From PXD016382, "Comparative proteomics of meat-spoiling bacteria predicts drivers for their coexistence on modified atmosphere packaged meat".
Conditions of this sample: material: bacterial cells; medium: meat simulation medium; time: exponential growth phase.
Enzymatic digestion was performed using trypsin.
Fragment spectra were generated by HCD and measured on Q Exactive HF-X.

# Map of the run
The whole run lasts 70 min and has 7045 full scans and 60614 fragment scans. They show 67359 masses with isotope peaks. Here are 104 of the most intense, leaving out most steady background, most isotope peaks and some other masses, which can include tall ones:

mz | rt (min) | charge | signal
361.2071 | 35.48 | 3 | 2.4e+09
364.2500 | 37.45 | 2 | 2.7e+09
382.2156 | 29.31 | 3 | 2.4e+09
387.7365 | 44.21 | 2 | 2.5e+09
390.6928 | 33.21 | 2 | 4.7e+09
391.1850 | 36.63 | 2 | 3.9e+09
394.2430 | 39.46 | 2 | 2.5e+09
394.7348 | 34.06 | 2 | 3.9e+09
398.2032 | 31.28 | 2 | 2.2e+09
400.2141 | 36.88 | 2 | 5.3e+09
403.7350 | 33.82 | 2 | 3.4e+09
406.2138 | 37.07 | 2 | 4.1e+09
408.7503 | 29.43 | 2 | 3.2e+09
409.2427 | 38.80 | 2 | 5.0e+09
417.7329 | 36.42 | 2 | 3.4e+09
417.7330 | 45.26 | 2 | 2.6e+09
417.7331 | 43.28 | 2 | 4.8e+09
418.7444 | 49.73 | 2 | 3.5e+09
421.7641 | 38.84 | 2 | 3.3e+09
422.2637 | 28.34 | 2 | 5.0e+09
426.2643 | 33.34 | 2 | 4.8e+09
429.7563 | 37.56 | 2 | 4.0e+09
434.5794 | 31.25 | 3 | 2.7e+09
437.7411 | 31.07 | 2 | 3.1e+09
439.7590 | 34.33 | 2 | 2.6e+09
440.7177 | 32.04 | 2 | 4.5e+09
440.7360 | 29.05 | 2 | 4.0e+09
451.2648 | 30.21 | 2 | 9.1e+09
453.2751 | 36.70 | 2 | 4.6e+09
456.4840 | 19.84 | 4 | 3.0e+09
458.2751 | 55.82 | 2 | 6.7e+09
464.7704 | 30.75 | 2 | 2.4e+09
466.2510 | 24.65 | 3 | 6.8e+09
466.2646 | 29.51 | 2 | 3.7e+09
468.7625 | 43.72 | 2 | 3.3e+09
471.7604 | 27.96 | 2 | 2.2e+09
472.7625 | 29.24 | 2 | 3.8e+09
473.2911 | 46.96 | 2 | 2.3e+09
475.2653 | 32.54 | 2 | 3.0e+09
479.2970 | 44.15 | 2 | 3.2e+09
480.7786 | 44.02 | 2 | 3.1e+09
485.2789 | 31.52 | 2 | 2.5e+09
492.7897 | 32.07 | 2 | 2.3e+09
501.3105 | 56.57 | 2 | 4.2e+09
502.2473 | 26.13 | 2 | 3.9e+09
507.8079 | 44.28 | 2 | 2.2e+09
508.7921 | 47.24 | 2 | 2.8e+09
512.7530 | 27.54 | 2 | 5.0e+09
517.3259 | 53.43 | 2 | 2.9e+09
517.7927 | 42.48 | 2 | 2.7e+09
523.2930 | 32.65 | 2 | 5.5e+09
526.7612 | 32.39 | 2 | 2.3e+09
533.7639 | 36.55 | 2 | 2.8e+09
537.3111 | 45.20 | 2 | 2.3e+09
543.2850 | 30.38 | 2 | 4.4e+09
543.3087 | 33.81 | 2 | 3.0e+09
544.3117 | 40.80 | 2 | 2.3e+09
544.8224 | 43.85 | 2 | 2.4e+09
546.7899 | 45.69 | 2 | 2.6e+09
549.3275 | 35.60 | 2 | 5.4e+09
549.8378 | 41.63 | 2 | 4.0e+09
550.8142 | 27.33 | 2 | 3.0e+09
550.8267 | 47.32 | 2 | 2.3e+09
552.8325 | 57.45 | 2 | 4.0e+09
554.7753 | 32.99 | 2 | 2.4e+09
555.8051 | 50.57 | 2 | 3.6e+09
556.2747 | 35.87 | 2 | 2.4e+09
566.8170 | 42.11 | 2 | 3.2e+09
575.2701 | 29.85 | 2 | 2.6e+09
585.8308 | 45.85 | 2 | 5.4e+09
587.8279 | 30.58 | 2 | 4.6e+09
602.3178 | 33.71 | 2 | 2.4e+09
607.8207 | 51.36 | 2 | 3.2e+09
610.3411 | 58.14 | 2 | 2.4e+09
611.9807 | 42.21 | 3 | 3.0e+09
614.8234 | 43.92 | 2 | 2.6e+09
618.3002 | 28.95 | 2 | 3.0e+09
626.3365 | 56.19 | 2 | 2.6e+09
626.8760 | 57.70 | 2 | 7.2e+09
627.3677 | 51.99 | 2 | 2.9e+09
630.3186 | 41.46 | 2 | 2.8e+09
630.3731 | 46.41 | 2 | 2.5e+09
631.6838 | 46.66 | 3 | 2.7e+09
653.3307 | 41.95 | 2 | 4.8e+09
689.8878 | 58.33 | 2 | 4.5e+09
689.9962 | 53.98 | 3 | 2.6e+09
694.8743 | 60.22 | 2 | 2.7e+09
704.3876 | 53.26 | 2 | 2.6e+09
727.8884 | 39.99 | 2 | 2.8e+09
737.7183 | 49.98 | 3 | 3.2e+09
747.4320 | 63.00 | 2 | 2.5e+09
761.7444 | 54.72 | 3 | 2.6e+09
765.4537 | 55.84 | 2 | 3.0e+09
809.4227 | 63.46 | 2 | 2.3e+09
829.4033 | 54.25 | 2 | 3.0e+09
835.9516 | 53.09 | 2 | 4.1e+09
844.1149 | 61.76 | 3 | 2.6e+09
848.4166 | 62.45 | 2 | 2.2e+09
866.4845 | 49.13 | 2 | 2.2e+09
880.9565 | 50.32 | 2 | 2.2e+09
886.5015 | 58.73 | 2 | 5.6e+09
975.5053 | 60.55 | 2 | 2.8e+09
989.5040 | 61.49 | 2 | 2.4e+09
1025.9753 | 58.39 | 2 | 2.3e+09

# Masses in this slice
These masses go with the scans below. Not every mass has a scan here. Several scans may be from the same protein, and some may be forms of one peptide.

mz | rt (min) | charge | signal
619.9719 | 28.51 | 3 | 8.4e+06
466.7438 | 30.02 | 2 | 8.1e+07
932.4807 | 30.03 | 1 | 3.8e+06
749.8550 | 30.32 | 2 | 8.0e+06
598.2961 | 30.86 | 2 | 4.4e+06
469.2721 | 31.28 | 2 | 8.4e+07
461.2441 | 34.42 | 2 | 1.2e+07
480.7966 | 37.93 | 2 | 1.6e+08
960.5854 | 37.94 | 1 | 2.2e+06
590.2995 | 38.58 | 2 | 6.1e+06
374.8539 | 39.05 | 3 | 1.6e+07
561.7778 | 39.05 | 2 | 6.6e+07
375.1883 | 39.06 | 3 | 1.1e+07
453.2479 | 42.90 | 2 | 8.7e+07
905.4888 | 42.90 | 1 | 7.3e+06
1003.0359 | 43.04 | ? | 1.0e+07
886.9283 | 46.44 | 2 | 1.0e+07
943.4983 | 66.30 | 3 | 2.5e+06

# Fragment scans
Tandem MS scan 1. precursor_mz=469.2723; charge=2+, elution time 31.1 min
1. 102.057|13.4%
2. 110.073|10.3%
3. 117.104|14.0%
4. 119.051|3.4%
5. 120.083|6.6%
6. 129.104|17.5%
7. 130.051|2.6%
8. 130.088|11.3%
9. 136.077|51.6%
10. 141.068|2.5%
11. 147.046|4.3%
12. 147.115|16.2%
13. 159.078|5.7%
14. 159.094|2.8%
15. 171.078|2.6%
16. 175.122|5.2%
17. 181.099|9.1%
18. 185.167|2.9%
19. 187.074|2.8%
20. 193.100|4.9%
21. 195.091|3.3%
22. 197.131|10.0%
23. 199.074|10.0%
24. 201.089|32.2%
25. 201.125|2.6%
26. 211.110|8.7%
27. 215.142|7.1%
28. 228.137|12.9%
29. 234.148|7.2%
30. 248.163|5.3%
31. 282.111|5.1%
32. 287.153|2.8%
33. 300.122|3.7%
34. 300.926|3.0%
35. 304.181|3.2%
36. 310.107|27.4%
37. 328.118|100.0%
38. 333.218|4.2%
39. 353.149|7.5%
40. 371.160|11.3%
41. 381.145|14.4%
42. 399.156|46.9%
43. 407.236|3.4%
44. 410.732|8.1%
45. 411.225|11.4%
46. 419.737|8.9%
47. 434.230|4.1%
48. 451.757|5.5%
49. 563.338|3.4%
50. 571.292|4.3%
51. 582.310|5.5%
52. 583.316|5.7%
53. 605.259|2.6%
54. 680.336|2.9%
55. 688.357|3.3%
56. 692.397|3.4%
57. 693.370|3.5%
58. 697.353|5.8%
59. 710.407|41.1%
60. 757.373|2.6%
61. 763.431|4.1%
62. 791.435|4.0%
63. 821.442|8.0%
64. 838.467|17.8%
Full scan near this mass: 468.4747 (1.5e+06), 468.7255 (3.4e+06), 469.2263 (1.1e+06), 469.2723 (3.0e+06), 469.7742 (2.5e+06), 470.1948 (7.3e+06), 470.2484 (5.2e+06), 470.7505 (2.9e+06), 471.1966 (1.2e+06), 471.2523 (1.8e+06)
Best candidate: VQFRPYK
Match probability: 99%
Other candidates: -
Protein: Ribonucleotide reductase of class III (Anaerobic), large subunit (C122C_1351, A0ABM9V6T2)
Fragment matches: 136.077 [immonium Y], 710.407 [y5], 838.467 [y6], 129.104 [y1-H2O], 147.115 [y1], 228.137 [b2], 411.225 [y6-NH3^2+], 130.088 [y1-NH3], 419.737 [y6^2+], 211.110 [b2-NH3], 821.442 [y6-NH3], 120.083 [immonium F], 763.431 [a6], 791.435 [b6], 407.236 [y3], 563.338 [y4]

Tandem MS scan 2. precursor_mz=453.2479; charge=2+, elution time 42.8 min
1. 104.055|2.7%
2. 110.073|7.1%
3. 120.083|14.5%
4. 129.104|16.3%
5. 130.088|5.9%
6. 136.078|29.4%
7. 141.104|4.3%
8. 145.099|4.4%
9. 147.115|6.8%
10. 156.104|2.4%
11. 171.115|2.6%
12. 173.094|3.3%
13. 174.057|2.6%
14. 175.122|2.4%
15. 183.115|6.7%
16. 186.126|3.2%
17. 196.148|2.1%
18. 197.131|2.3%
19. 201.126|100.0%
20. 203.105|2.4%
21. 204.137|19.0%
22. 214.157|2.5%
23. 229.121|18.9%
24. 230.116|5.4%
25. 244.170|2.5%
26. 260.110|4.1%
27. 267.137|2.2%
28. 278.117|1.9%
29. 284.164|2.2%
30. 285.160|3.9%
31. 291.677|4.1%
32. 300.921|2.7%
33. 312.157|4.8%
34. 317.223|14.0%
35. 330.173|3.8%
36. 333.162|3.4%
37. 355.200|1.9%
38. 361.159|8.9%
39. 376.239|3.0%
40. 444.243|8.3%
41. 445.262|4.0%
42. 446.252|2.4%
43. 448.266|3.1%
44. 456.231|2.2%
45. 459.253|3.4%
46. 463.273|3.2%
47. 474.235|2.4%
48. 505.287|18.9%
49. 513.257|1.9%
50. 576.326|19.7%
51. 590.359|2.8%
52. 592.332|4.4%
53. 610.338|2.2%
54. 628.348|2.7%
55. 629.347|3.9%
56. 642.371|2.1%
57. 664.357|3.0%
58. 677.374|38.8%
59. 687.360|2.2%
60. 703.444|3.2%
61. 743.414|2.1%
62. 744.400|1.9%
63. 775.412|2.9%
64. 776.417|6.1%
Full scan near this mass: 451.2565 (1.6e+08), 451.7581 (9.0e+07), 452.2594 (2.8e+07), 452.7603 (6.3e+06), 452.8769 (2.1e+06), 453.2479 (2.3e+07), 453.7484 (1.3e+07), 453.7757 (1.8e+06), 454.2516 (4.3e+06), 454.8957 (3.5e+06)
Best candidate: DLTAGMIGK
Match probability: 99%
Other candidates: -
Protein: Ribonucleotide reductase of class III (Anaerobic), large subunit (C122C_1351, A0ABM9V6T2)
Fragment matches: 201.126 [a2], 677.374 [y7], 576.326 [y6], 204.137 [y2], 505.287 [y5], 229.121 [b2], 129.104 [y1-H2O], 317.223 [y3], 361.159 [internal TAGM], 444.243 [precursor-H2O^2+], 147.115 [y1], 130.088 [y1-NH3], 230.116 [internal TAG], 312.157 [b3-H2O], 145.099 [internal TA-CO], 260.110 [internal AGM], 330.173 [b3], 173.094 [internal TA], 186.126 [y2-H2O], 448.266 [y4], 104.055 [immonium M], 171.115 [internal IG]

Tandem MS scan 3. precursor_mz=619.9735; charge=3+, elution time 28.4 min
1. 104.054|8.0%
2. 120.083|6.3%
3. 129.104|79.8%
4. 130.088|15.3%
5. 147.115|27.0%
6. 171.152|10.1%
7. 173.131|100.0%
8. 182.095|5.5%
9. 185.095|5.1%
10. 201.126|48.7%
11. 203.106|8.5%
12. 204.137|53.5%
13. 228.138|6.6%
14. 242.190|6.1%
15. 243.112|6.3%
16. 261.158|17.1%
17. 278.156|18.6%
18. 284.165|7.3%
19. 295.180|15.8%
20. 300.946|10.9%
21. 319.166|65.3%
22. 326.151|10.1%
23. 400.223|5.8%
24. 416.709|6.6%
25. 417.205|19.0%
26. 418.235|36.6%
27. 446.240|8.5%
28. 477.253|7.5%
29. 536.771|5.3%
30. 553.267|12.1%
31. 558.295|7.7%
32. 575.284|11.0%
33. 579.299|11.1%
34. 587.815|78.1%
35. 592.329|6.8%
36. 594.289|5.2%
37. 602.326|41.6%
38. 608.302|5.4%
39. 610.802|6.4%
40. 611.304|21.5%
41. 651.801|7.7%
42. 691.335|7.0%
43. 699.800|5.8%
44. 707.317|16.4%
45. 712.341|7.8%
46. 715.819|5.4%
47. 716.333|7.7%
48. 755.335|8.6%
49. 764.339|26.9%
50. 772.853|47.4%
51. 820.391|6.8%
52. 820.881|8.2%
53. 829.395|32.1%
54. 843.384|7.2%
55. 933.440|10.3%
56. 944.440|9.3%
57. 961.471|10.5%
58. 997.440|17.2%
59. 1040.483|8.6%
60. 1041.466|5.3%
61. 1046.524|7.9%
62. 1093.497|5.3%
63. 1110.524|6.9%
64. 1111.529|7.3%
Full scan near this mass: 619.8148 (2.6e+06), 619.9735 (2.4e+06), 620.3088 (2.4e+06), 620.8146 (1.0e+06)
Best candidate: SLINQDDKTMHENANK
Match probability: 99%
Other candidates: -
Protein: Ribonucleotide reductase of class III (Anaerobic), large subunit (C122C_1351, A0ABM9V6T2)
Fragment matches: 173.131 [a2], 129.104 [y1-H2O], 201.126 [b2], 772.853 [y13^2+], 829.395 [y14^2+], 147.115 [y1], 764.339 [y13-NH3^2+], 261.158 [y2], 707.317 [y12-NH3^2+], 130.088 [y1-NH3], 553.267 [y14^3+], 575.284 [y5], 944.440 [y8], 755.335 [b13-NH3^2+], 446.240 [y4], 820.881 [y14-NH3^2+], 104.054 [immonium M], 712.341 [y6], 651.801 [y11^2+], 843.384 [y7], 820.391 [y14-H2O^2+], 715.819 [y12^2+], 536.771 [y9^2+], 594.289 [y10^2+]
Likely interfering peptide: KLNQM[Oxidation]MAQMK (2+), giving 242.190 [b2], 278.156 [y2], 477.253 [y4], 961.471 [b8], 997.440 [y8], 1110.524 [y9]

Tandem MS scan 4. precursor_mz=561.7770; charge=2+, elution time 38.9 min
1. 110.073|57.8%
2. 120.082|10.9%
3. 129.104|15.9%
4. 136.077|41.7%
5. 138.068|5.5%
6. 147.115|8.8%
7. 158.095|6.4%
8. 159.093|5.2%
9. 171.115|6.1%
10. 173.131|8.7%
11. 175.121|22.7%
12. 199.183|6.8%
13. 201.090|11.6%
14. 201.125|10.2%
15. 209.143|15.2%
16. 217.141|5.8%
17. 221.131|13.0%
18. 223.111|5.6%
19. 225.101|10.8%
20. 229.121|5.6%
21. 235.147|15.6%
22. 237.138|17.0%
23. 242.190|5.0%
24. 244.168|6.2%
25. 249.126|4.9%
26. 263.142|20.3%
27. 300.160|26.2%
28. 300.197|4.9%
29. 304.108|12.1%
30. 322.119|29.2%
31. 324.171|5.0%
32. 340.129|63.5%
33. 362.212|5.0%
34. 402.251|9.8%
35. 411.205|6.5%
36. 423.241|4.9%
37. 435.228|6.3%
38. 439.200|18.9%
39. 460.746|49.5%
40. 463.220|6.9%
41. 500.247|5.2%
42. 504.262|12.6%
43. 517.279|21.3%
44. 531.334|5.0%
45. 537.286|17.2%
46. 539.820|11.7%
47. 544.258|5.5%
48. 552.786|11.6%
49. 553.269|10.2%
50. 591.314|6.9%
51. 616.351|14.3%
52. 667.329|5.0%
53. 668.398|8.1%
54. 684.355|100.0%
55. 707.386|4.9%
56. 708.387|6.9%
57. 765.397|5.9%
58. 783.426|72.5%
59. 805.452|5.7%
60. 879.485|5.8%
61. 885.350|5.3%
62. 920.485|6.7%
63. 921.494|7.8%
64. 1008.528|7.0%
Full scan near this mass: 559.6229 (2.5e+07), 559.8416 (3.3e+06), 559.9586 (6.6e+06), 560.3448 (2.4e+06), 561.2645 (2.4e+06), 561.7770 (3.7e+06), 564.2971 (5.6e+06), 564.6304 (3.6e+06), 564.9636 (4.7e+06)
Best candidate: DSHVFNTFR
Match probability: 99%
Other candidates: -
Protein: Ribonucleotide reductase of class III (Anaerobic), large subunit (C122C_1351, A0ABM9V6T2)
Fragment matches: 684.355 [y5], 783.426 [y6], 340.129 [b3], 110.073 [immonium H], 460.746 [y7^2+], 322.119 [b3-H2O], 175.121 [y1], 439.200 [b4], 537.286 [y4], 237.138 [internal HV], 209.143 [internal HV-CO], 221.131 [internal TF-CO], 504.262 [y8^2+], 120.082 [immonium F], 225.101 [internal SH], 553.269 [precursor-NH3^2+], 921.494 [y7 iso1], 920.485 [y7], 411.205 [a4], 158.095 [y1-NH3], 667.329 [y5-NH3], 324.171 [internal SHV], 249.126 [internal TF], 423.241 [y3]

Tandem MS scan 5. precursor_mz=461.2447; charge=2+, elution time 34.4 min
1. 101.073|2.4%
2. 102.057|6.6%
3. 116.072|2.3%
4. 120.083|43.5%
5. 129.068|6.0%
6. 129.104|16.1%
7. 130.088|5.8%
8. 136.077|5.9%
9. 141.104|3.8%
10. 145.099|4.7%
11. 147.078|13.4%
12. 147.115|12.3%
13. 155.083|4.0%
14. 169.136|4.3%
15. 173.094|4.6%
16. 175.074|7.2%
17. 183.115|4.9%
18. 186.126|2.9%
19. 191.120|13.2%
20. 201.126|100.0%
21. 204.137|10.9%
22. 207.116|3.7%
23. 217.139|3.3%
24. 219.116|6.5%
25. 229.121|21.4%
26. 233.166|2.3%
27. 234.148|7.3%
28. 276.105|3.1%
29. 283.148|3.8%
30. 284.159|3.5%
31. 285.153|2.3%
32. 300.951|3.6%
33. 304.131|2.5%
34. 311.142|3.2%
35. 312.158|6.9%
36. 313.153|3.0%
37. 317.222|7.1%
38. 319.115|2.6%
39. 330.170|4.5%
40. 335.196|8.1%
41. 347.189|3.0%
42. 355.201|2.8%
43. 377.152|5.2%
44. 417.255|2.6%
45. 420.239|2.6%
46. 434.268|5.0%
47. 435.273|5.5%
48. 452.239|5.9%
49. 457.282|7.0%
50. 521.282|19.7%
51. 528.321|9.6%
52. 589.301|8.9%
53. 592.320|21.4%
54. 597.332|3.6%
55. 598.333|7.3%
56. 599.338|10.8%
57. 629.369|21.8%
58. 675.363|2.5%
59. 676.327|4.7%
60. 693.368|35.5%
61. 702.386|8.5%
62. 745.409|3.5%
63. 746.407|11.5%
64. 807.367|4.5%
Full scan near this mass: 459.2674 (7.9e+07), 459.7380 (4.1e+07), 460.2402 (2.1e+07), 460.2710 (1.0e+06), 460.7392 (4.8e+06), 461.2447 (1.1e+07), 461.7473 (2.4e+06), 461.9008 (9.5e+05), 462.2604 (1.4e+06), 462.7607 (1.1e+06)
Compared with scan 2, the neutral mass is about 15.99 Da heavier. Recurring here: scan 2's b2, b3, y1, y2 and y3. Moved by the same mass: that scan's y5 to 521.282, y6 to 592.320, y7 to 693.368.
Best candidate: DLTAGM[Oxidation]IGK
Match probability: 99%
Other candidates: -
Protein: Ribonucleotide reductase of class III (Anaerobic), large subunit (C122C_1351, A0ABM9V6T2)
Fragment matches: 201.126 [a2], 693.368 [y7], 629.369 [y7-CH4SO], 592.320 [y6], 229.121 [b2], 521.282 [y5], 129.104 [y1-H2O], 147.115 [y1], 204.137 [y2], 528.321 [y6-CH4SO], 317.222 [y3], 457.282 [y5-CH4SO], 312.158 [b3-H2O], 129.068 [internal AG], 452.239 [precursor-H2O^2+], 130.088 [y1-NH3], 377.152 [internal TAGM[Oxidation]], 145.099 [internal TA-CO], 173.094 [internal TA], 330.170 [b3], 155.083 [internal TA-H2O], 276.105 [internal AGM[Oxidation]], 347.189 [y7^2+], 186.126 [y2-H2O], 675.363 [y7-H2O], 101.073 [internal AG-CO]

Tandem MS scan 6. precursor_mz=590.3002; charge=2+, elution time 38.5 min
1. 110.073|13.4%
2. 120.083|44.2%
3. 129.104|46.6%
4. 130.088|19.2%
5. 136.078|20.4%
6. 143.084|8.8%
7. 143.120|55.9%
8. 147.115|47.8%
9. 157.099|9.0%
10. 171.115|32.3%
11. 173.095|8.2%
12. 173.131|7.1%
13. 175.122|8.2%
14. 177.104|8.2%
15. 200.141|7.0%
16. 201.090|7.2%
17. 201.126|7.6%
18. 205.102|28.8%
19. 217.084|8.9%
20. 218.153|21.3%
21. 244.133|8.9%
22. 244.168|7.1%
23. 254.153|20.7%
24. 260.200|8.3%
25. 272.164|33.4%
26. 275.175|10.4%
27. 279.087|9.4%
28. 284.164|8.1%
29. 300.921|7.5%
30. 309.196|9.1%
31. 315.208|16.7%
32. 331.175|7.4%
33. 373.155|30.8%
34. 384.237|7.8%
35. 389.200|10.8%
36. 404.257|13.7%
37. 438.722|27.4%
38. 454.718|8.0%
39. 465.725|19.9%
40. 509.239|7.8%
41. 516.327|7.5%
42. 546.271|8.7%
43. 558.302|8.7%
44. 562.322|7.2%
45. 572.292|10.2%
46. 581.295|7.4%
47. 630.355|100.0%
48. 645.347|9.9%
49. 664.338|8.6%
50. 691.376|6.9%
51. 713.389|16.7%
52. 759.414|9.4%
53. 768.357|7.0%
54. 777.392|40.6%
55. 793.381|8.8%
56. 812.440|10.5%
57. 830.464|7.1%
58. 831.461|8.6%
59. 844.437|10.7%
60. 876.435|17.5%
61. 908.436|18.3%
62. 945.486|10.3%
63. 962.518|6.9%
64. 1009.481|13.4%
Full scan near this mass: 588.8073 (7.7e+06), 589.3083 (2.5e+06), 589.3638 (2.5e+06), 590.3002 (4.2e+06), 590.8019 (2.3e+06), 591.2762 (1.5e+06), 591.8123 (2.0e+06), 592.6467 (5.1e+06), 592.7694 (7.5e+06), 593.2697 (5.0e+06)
Best candidate: GLTMM[Oxidation]PESVAK
Match probability: 99%
Other candidates: -
Protein: Ribonucleotide reductase of class III (Anaerobic), large subunit (C122C_1351, A0ABM9V6T2)
Fragment matches: 630.355 [y6], 143.120 [a2], 147.115 [y1], 129.104 [y1-H2O], 777.392 [y7], 272.164 [b3], 171.115 [b2], 218.153 [y2], 254.153 [b3-H2O], 130.088 [y1-NH3], 908.436 [y8], 713.389 [y7-CH4SO], 404.257 [y4], 1009.481 [y9], 389.200 [y7^2+], 844.437 [y8-CH4SO], 945.486 [y9-CH4SO], 279.087 [internal MM[Oxidation]], 217.084 [internal ES], 558.302 [precursor-CH4SO^2+], 454.718 [y8^2+], 201.126 [y2-NH3], 581.295 [precursor-H2O^2+], 244.168 [a3], 200.141 [y2-H2O]

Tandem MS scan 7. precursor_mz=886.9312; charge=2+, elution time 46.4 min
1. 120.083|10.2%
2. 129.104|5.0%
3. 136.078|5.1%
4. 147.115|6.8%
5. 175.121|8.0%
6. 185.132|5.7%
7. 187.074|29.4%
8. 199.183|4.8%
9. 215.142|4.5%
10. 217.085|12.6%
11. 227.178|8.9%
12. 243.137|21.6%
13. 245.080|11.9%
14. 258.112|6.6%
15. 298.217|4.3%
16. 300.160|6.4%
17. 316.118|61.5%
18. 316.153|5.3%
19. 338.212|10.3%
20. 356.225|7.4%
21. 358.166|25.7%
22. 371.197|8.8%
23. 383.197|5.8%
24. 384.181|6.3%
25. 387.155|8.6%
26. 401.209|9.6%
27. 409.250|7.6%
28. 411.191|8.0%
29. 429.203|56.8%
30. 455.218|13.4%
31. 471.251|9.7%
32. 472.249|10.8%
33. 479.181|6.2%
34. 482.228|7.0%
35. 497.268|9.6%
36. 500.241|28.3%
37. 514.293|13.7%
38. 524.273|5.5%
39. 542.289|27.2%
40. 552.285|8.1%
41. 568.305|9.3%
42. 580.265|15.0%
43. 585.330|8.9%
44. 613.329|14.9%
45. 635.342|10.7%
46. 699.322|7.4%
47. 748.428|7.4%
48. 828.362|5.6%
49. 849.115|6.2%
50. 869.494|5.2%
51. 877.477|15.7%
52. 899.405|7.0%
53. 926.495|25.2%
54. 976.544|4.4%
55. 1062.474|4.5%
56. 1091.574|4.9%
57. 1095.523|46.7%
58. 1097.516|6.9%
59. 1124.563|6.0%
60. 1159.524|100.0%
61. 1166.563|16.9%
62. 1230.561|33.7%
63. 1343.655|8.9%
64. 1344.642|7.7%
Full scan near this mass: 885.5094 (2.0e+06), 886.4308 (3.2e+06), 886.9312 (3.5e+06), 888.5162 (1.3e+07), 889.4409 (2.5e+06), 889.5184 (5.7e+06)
Best candidate: ADELLAPYAEM[Oxidation]NYQK selected as M+1
Match probability: 99%
Other candidates: -
Protein: Ribonucleotide reductase of class III (Anaerobic), large subunit (C122C_1351, A0ABM9V6T2)
Fragment matches: 1159.524 [y9], 316.118 [b3], 429.203 [b4], 1095.523 [y9-CH4SO], 1230.561 [y10], 187.074 [b2], 542.289 [b5], 358.166 [internal DEL], 243.137 [internal EL], 1166.563 [y10-CH4SO], 580.265 [y9^2+], 613.329 [b6], 514.293 [a5], 217.085 [internal DE-CO], 245.080 [internal DE], 338.212 [internal ELL-H2O], 471.251 [internal DELL], 401.209 [a4], 585.330 [a6], 227.178 [internal LL], 1343.655 [y11], 552.285 [y4], 411.191 [b4-H2O], 356.225 [internal ELL], 699.322 [y5], 899.405 [y7], 147.115 [y1], 185.132 [internal LA], 828.362 [y6], 524.273 [b5-H2O], 136.078 [immonium Y], 129.104 [y1-H2O], 199.183 [internal LL-CO], 1062.474 [y8], 215.142 [internal EL-CO], 298.217 [internal LLA]

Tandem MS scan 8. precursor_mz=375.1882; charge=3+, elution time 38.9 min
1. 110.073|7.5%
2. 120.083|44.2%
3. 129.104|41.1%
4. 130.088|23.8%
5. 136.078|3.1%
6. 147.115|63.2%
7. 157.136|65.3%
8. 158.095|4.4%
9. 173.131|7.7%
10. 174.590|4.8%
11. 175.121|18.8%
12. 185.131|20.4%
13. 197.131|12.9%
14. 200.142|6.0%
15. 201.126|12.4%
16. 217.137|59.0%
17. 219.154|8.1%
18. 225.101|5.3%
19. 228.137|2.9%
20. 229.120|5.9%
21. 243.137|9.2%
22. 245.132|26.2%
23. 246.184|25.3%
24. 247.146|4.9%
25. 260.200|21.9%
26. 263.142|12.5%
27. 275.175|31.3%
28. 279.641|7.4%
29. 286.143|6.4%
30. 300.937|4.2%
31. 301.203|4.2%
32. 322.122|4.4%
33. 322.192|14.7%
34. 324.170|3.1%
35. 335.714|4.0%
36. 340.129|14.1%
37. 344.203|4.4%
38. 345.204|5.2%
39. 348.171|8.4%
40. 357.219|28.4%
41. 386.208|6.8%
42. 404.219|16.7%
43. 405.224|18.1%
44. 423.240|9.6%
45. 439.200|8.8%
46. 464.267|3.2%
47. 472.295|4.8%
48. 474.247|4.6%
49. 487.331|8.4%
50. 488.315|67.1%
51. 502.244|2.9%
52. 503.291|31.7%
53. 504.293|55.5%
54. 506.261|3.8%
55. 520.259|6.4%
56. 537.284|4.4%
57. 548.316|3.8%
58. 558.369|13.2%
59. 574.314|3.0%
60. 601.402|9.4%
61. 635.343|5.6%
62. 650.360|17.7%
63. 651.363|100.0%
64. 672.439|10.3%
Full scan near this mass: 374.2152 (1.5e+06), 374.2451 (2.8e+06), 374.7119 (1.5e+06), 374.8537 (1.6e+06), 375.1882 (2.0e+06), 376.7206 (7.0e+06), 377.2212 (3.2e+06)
Best candidate: DSHVFNTFR selected as M+1
Match probability: 90%
Other candidates: -
Protein: Ribonucleotide reductase of class III (Anaerobic), large subunit (C122C_1351, A0ABM9V6T2)
Fragment matches: 120.083 [immonium F], 175.121 [y1], 322.192 [y2], 340.129 [b3], 423.240 [y3], 439.200 [b4], 110.073 [immonium H], 520.259 [y4-NH3], 158.095 [y1-NH3], 322.122 [b3-H2O], 537.284 [y4]

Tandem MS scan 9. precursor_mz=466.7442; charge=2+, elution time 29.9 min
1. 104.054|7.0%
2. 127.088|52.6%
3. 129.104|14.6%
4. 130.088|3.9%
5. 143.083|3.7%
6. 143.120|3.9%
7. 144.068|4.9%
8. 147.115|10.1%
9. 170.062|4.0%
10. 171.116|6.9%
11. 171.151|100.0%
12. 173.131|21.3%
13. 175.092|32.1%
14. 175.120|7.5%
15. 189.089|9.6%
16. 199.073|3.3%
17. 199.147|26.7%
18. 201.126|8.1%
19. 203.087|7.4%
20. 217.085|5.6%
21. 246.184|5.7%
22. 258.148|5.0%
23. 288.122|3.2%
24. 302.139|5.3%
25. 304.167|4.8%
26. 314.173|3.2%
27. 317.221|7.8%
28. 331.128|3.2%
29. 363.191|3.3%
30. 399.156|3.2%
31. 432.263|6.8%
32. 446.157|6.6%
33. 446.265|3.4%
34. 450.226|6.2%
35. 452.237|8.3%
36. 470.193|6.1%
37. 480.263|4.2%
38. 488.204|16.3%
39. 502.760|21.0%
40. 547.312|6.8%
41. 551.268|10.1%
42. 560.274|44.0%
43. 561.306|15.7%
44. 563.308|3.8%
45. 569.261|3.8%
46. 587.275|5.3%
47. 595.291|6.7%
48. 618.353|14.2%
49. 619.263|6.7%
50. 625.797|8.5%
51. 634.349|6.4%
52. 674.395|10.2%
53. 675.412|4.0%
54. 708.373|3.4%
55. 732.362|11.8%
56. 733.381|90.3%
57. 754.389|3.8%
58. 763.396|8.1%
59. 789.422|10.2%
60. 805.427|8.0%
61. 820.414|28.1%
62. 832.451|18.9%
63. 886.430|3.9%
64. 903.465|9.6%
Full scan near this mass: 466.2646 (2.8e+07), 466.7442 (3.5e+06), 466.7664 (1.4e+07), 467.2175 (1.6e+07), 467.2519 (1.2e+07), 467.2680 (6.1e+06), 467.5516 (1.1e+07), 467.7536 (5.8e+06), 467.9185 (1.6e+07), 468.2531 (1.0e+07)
Best candidate: SLINQDDK
Match probability: 90%
Other candidates: -
Protein: Ribonucleotide reductase of class III (Anaerobic), large subunit (C122C_1351, A0ABM9V6T2)
Fragment matches: 173.131 [a2], 488.204 [y4-NH3], 129.104 [y1-H2O], 732.362 [y6], 147.115 [y1], 201.126 [b2], 619.263 [y5], 130.088 [y1-NH3]

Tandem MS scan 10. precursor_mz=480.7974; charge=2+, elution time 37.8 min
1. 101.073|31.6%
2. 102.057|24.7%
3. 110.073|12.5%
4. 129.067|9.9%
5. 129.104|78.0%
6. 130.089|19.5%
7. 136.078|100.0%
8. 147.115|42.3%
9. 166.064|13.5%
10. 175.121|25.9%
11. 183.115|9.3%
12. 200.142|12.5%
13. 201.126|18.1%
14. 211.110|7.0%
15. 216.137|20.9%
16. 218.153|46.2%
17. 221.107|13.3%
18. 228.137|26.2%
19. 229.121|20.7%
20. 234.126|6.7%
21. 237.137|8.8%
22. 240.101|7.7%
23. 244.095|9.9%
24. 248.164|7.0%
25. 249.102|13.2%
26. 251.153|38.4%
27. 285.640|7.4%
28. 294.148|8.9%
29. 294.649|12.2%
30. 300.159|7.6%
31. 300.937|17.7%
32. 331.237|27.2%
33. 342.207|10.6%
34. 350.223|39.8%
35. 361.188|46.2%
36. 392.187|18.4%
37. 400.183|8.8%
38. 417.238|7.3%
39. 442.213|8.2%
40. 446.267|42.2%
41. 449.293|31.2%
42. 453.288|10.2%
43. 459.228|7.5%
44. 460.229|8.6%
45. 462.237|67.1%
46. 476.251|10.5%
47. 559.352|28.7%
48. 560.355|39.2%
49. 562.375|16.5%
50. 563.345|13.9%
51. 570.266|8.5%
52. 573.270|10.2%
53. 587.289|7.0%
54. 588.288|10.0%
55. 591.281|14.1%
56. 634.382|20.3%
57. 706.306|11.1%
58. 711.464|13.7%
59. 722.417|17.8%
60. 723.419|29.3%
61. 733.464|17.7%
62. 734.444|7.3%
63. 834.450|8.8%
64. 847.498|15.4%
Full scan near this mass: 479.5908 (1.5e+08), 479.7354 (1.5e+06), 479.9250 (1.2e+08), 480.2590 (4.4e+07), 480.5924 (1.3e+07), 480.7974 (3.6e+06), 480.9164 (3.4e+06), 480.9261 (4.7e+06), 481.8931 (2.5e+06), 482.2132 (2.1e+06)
Best candidate: INVATTITK
Match probability: 90%
Other candidates: -
Protein: Ribonucleotide reductase of class III (Anaerobic), large subunit (C122C_1351, A0ABM9V6T2)
Fragment matches: 129.104 [y1-H2O], 147.115 [y1], 228.137 [b2], 634.382 [y6], 130.089 [y1-NH3], 733.464 [y7], 847.498 [y8], 563.345 [y5], 200.142 [a2], 248.164 [y2], 211.110 [b2-NH3]
Likely interfering peptide: IHVVLGNDETGER (3+), giving 175.121 [y1], 251.153 [b2], 350.223 [b3], 361.188 [y3], 449.293 [b4], 462.237 [y4], 562.375 [b5], 591.281 [y5], 706.306 [y6]

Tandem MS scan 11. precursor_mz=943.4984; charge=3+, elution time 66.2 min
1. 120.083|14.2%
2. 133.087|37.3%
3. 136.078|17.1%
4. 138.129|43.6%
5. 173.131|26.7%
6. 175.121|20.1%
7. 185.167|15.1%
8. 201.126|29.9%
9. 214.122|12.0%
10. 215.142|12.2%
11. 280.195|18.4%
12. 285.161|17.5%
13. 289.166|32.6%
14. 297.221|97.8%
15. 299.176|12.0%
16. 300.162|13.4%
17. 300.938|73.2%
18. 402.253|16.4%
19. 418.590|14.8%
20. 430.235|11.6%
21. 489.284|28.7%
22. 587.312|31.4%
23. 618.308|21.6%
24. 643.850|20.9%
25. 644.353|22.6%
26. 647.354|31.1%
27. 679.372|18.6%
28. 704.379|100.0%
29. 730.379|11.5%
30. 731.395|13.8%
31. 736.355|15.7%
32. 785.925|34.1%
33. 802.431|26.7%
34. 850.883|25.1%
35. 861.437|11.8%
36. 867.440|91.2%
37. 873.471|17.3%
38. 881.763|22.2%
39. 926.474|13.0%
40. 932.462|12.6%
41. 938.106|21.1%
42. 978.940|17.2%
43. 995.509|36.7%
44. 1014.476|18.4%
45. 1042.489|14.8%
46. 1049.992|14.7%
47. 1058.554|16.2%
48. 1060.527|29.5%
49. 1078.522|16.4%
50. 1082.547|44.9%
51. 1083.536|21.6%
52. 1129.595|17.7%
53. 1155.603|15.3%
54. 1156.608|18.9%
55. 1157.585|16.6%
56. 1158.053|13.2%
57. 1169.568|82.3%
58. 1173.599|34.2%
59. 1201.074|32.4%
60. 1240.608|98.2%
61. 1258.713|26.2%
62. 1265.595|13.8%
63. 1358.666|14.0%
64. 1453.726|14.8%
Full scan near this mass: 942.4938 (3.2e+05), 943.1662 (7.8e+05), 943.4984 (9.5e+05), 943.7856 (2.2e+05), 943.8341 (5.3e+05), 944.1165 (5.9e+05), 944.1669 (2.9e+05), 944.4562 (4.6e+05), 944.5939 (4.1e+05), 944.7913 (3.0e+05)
Best candidate: SIGTATAQM[Oxidation]AQIIANVASSQYGGTSINR selected as M+2
Match probability: 85%
Other candidates: -
Protein: Ribonucleotide reductase of class III (Anaerobic), large subunit (C122C_1351, A0ABM9V6T2)
Fragment matches: 704.379 [y7], 1240.608 [y12], 867.440 [y8], 1169.568 [y11], 1082.547 [y10], 995.509 [y9], 289.166 [y2], 647.354 [y6], 201.126 [b2], 489.284 [y4], 173.131 [a2], 175.121 [y1], 285.161 [internal ANV], 136.078 [immonium Y], 402.253 [y3], 1453.726 [y14], 299.176 [internal IAN], 430.235 [b5], 730.379 [b8]

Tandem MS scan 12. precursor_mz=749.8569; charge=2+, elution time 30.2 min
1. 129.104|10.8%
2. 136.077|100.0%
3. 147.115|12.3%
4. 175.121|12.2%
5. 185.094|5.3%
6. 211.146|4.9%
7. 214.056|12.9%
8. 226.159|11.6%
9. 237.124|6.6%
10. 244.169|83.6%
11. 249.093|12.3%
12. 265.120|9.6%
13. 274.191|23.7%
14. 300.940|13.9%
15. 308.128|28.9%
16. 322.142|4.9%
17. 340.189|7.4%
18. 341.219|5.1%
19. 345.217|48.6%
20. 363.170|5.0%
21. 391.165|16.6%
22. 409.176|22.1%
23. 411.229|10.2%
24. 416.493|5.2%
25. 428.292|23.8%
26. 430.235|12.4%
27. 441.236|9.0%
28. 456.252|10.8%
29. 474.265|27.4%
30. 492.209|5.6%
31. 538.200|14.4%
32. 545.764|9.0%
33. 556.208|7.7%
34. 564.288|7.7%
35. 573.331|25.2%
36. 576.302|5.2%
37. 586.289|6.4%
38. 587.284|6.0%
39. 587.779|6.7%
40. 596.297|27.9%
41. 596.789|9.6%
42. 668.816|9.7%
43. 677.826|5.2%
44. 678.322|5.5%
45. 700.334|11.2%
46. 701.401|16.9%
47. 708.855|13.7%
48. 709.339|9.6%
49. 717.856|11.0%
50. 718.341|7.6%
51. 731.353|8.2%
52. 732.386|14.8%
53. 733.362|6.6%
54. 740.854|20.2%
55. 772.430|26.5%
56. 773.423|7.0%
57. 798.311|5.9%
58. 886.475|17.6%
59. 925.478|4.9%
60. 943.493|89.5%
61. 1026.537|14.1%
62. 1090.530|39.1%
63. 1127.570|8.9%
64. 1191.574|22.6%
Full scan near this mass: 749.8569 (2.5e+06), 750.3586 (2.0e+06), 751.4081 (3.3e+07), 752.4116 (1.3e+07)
Best candidate: SGYTM[Oxidation]GNAQVETPK
Match probability: 99%
Other candidates: -
Protein: Ribonucleotide reductase of class III (Anaerobic), large subunit (C122C_1351, A0ABM9V6T2)
Fragment matches: 136.077 [immonium Y], 943.493 [y9], 244.169 [y2], 345.217 [y3], 1090.530 [y10], 308.128 [b3], 596.297 [y11^2+], 474.265 [y4], 772.430 [y7], 573.331 [y5], 1191.574 [y11], 409.176 [b4], 740.854 [precursor-H2O^2+], 886.475 [y8], 391.165 [b4-H2O], 538.200 [b5-H2O], 1026.537 [y10-CH4SO], 249.093 [internal TM[Oxidation]], 147.115 [y1], 226.159 [y2-H2O], 717.856 [precursor-CH4SO^2+], 456.252 [y4-H2O], 129.104 [y1-H2O], 668.816 [y12-H2O^2+], 265.120 [internal YT], 545.764 [y10^2+], 556.208 [b5], 587.779 [y11-NH3^2+], 237.124 [internal YT-CO], 587.284 [y11-H2O^2+], 798.311 [b8], 677.826 [y12^2+], 322.142 [internal GYT], 925.478 [y9-H2O]

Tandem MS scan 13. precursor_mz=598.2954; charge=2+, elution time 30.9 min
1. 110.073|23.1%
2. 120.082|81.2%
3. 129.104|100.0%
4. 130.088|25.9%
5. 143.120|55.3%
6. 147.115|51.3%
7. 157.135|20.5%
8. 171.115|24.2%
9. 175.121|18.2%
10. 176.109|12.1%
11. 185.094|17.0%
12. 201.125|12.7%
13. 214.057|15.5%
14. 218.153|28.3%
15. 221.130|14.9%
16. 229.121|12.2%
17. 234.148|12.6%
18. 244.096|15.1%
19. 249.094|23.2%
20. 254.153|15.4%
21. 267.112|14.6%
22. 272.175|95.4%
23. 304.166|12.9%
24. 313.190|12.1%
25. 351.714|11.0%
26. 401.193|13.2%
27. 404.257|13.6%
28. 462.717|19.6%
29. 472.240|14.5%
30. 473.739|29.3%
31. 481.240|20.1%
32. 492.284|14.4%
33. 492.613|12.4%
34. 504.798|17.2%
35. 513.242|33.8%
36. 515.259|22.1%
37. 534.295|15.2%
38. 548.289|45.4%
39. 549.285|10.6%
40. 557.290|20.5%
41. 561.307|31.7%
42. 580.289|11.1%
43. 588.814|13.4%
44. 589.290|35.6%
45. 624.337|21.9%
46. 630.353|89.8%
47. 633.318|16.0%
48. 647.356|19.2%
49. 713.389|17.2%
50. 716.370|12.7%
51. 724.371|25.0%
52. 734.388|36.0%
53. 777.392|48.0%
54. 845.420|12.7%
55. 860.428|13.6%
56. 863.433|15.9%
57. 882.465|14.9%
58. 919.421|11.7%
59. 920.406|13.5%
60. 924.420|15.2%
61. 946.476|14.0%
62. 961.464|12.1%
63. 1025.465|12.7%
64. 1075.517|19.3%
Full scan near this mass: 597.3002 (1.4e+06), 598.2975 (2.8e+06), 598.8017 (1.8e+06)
Relative to scan 6, the neutral mass is about 15.99 Da heavier. Shared peaks include scan 6's b2, y1, y2, y4, y6 and y7. Moved by the same mass, divided by the ion's charge: scan 6's y8 to 924.420, y8^2+ to 462.717, y9 to 1025.465.
Best candidate: GLTM[Oxidation]M[Oxidation]PESVAK
Match probability: 99%
Other candidates: -
Protein: Ribonucleotide reductase of class III (Anaerobic), large subunit (C122C_1351, A0ABM9V6T2)
Fragment matches: 129.104 [y1-H2O], 630.353 [y6], 143.120 [a2], 147.115 [y1], 777.392 [y7], 589.290 [precursor-H2O^2+], 513.242 [y9^2+], 218.153 [y2], 130.088 [y1-NH3], 171.115 [b2], 481.240 [y9-CH4SO^2+], 462.717 [y8^2+], 713.389 [y7-CH4SO], 254.153 [b3-H2O], 924.420 [y8], 404.257 [y4], 860.428 [y8-CH4SO], 401.193 [b4-H2O], 1025.465 [y9], 201.125 [y2-NH3]

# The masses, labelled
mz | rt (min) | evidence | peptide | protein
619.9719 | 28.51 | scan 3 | SLINQDDKTMHENANK | Ribonucleotide reductase of class III (Anaerobic), large subunit (A0ABM9V6T2)
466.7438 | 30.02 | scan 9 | SLINQDDK | Ribonucleotide reductase of class III (Anaerobic), large subunit (A0ABM9V6T2)
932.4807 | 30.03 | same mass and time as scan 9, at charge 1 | SLINQDDK | Ribonucleotide reductase of class III (Anaerobic), large subunit (A0ABM9V6T2)
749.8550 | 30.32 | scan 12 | SGYTM[Oxidation]GNAQVETPK | Ribonucleotide reductase of class III (Anaerobic), large subunit (A0ABM9V6T2)
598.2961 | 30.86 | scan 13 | GLTM[Oxidation]M[Oxidation]PESVAK | Ribonucleotide reductase of class III (Anaerobic), large subunit (A0ABM9V6T2)
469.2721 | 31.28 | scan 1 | VQFRPYK | Ribonucleotide reductase of class III (Anaerobic), large subunit (A0ABM9V6T2)
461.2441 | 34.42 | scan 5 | DLTAGM[Oxidation]IGK | Ribonucleotide reductase of class III (Anaerobic), large subunit (A0ABM9V6T2)
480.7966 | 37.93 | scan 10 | INVATTITK | Ribonucleotide reductase of class III (Anaerobic), large subunit (A0ABM9V6T2)
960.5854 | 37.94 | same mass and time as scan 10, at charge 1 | INVATTITK | Ribonucleotide reductase of class III (Anaerobic), large subunit (A0ABM9V6T2)
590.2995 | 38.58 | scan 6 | GLTMM[Oxidation]PESVAK | Ribonucleotide reductase of class III (Anaerobic), large subunit (A0ABM9V6T2)
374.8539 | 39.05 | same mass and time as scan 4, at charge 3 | DSHVFNTFR | Ribonucleotide reductase of class III (Anaerobic), large subunit (A0ABM9V6T2)
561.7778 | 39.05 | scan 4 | DSHVFNTFR | Ribonucleotide reductase of class III (Anaerobic), large subunit (A0ABM9V6T2)
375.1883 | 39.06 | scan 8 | DSHVFNTFR selected as M+1 | Ribonucleotide reductase of class III (Anaerobic), large subunit (A0ABM9V6T2)
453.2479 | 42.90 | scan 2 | DLTAGMIGK | Ribonucleotide reductase of class III (Anaerobic), large subunit (A0ABM9V6T2)
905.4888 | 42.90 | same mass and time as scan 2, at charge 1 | DLTAGMIGK | Ribonucleotide reductase of class III (Anaerobic), large subunit (A0ABM9V6T2)
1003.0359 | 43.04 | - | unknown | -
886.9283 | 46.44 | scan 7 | ADELLAPYAEM[Oxidation]NYQK selected as M+1 | Ribonucleotide reductase of class III (Anaerobic), large subunit (A0ABM9V6T2)
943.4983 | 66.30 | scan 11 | SIGTATAQM[Oxidation]AQIIANVASSQYGGTSINR selected as M+2 | Ribonucleotide reductase of class III (Anaerobic), large subunit (A0ABM9V6T2)

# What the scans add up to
- Scans 1, 2, 3, 4, 5, 6, 7, 8, 9, 10, 11, 12 and 13: 10 peptides of Ribonucleotide reductase of class III (Anaerobic), large subunit (C122C_1351, A0ABM9V6T2). These scans cover residues 4-12, 18-24, 102-135, 138-148 and 182-238 of its 713 residues.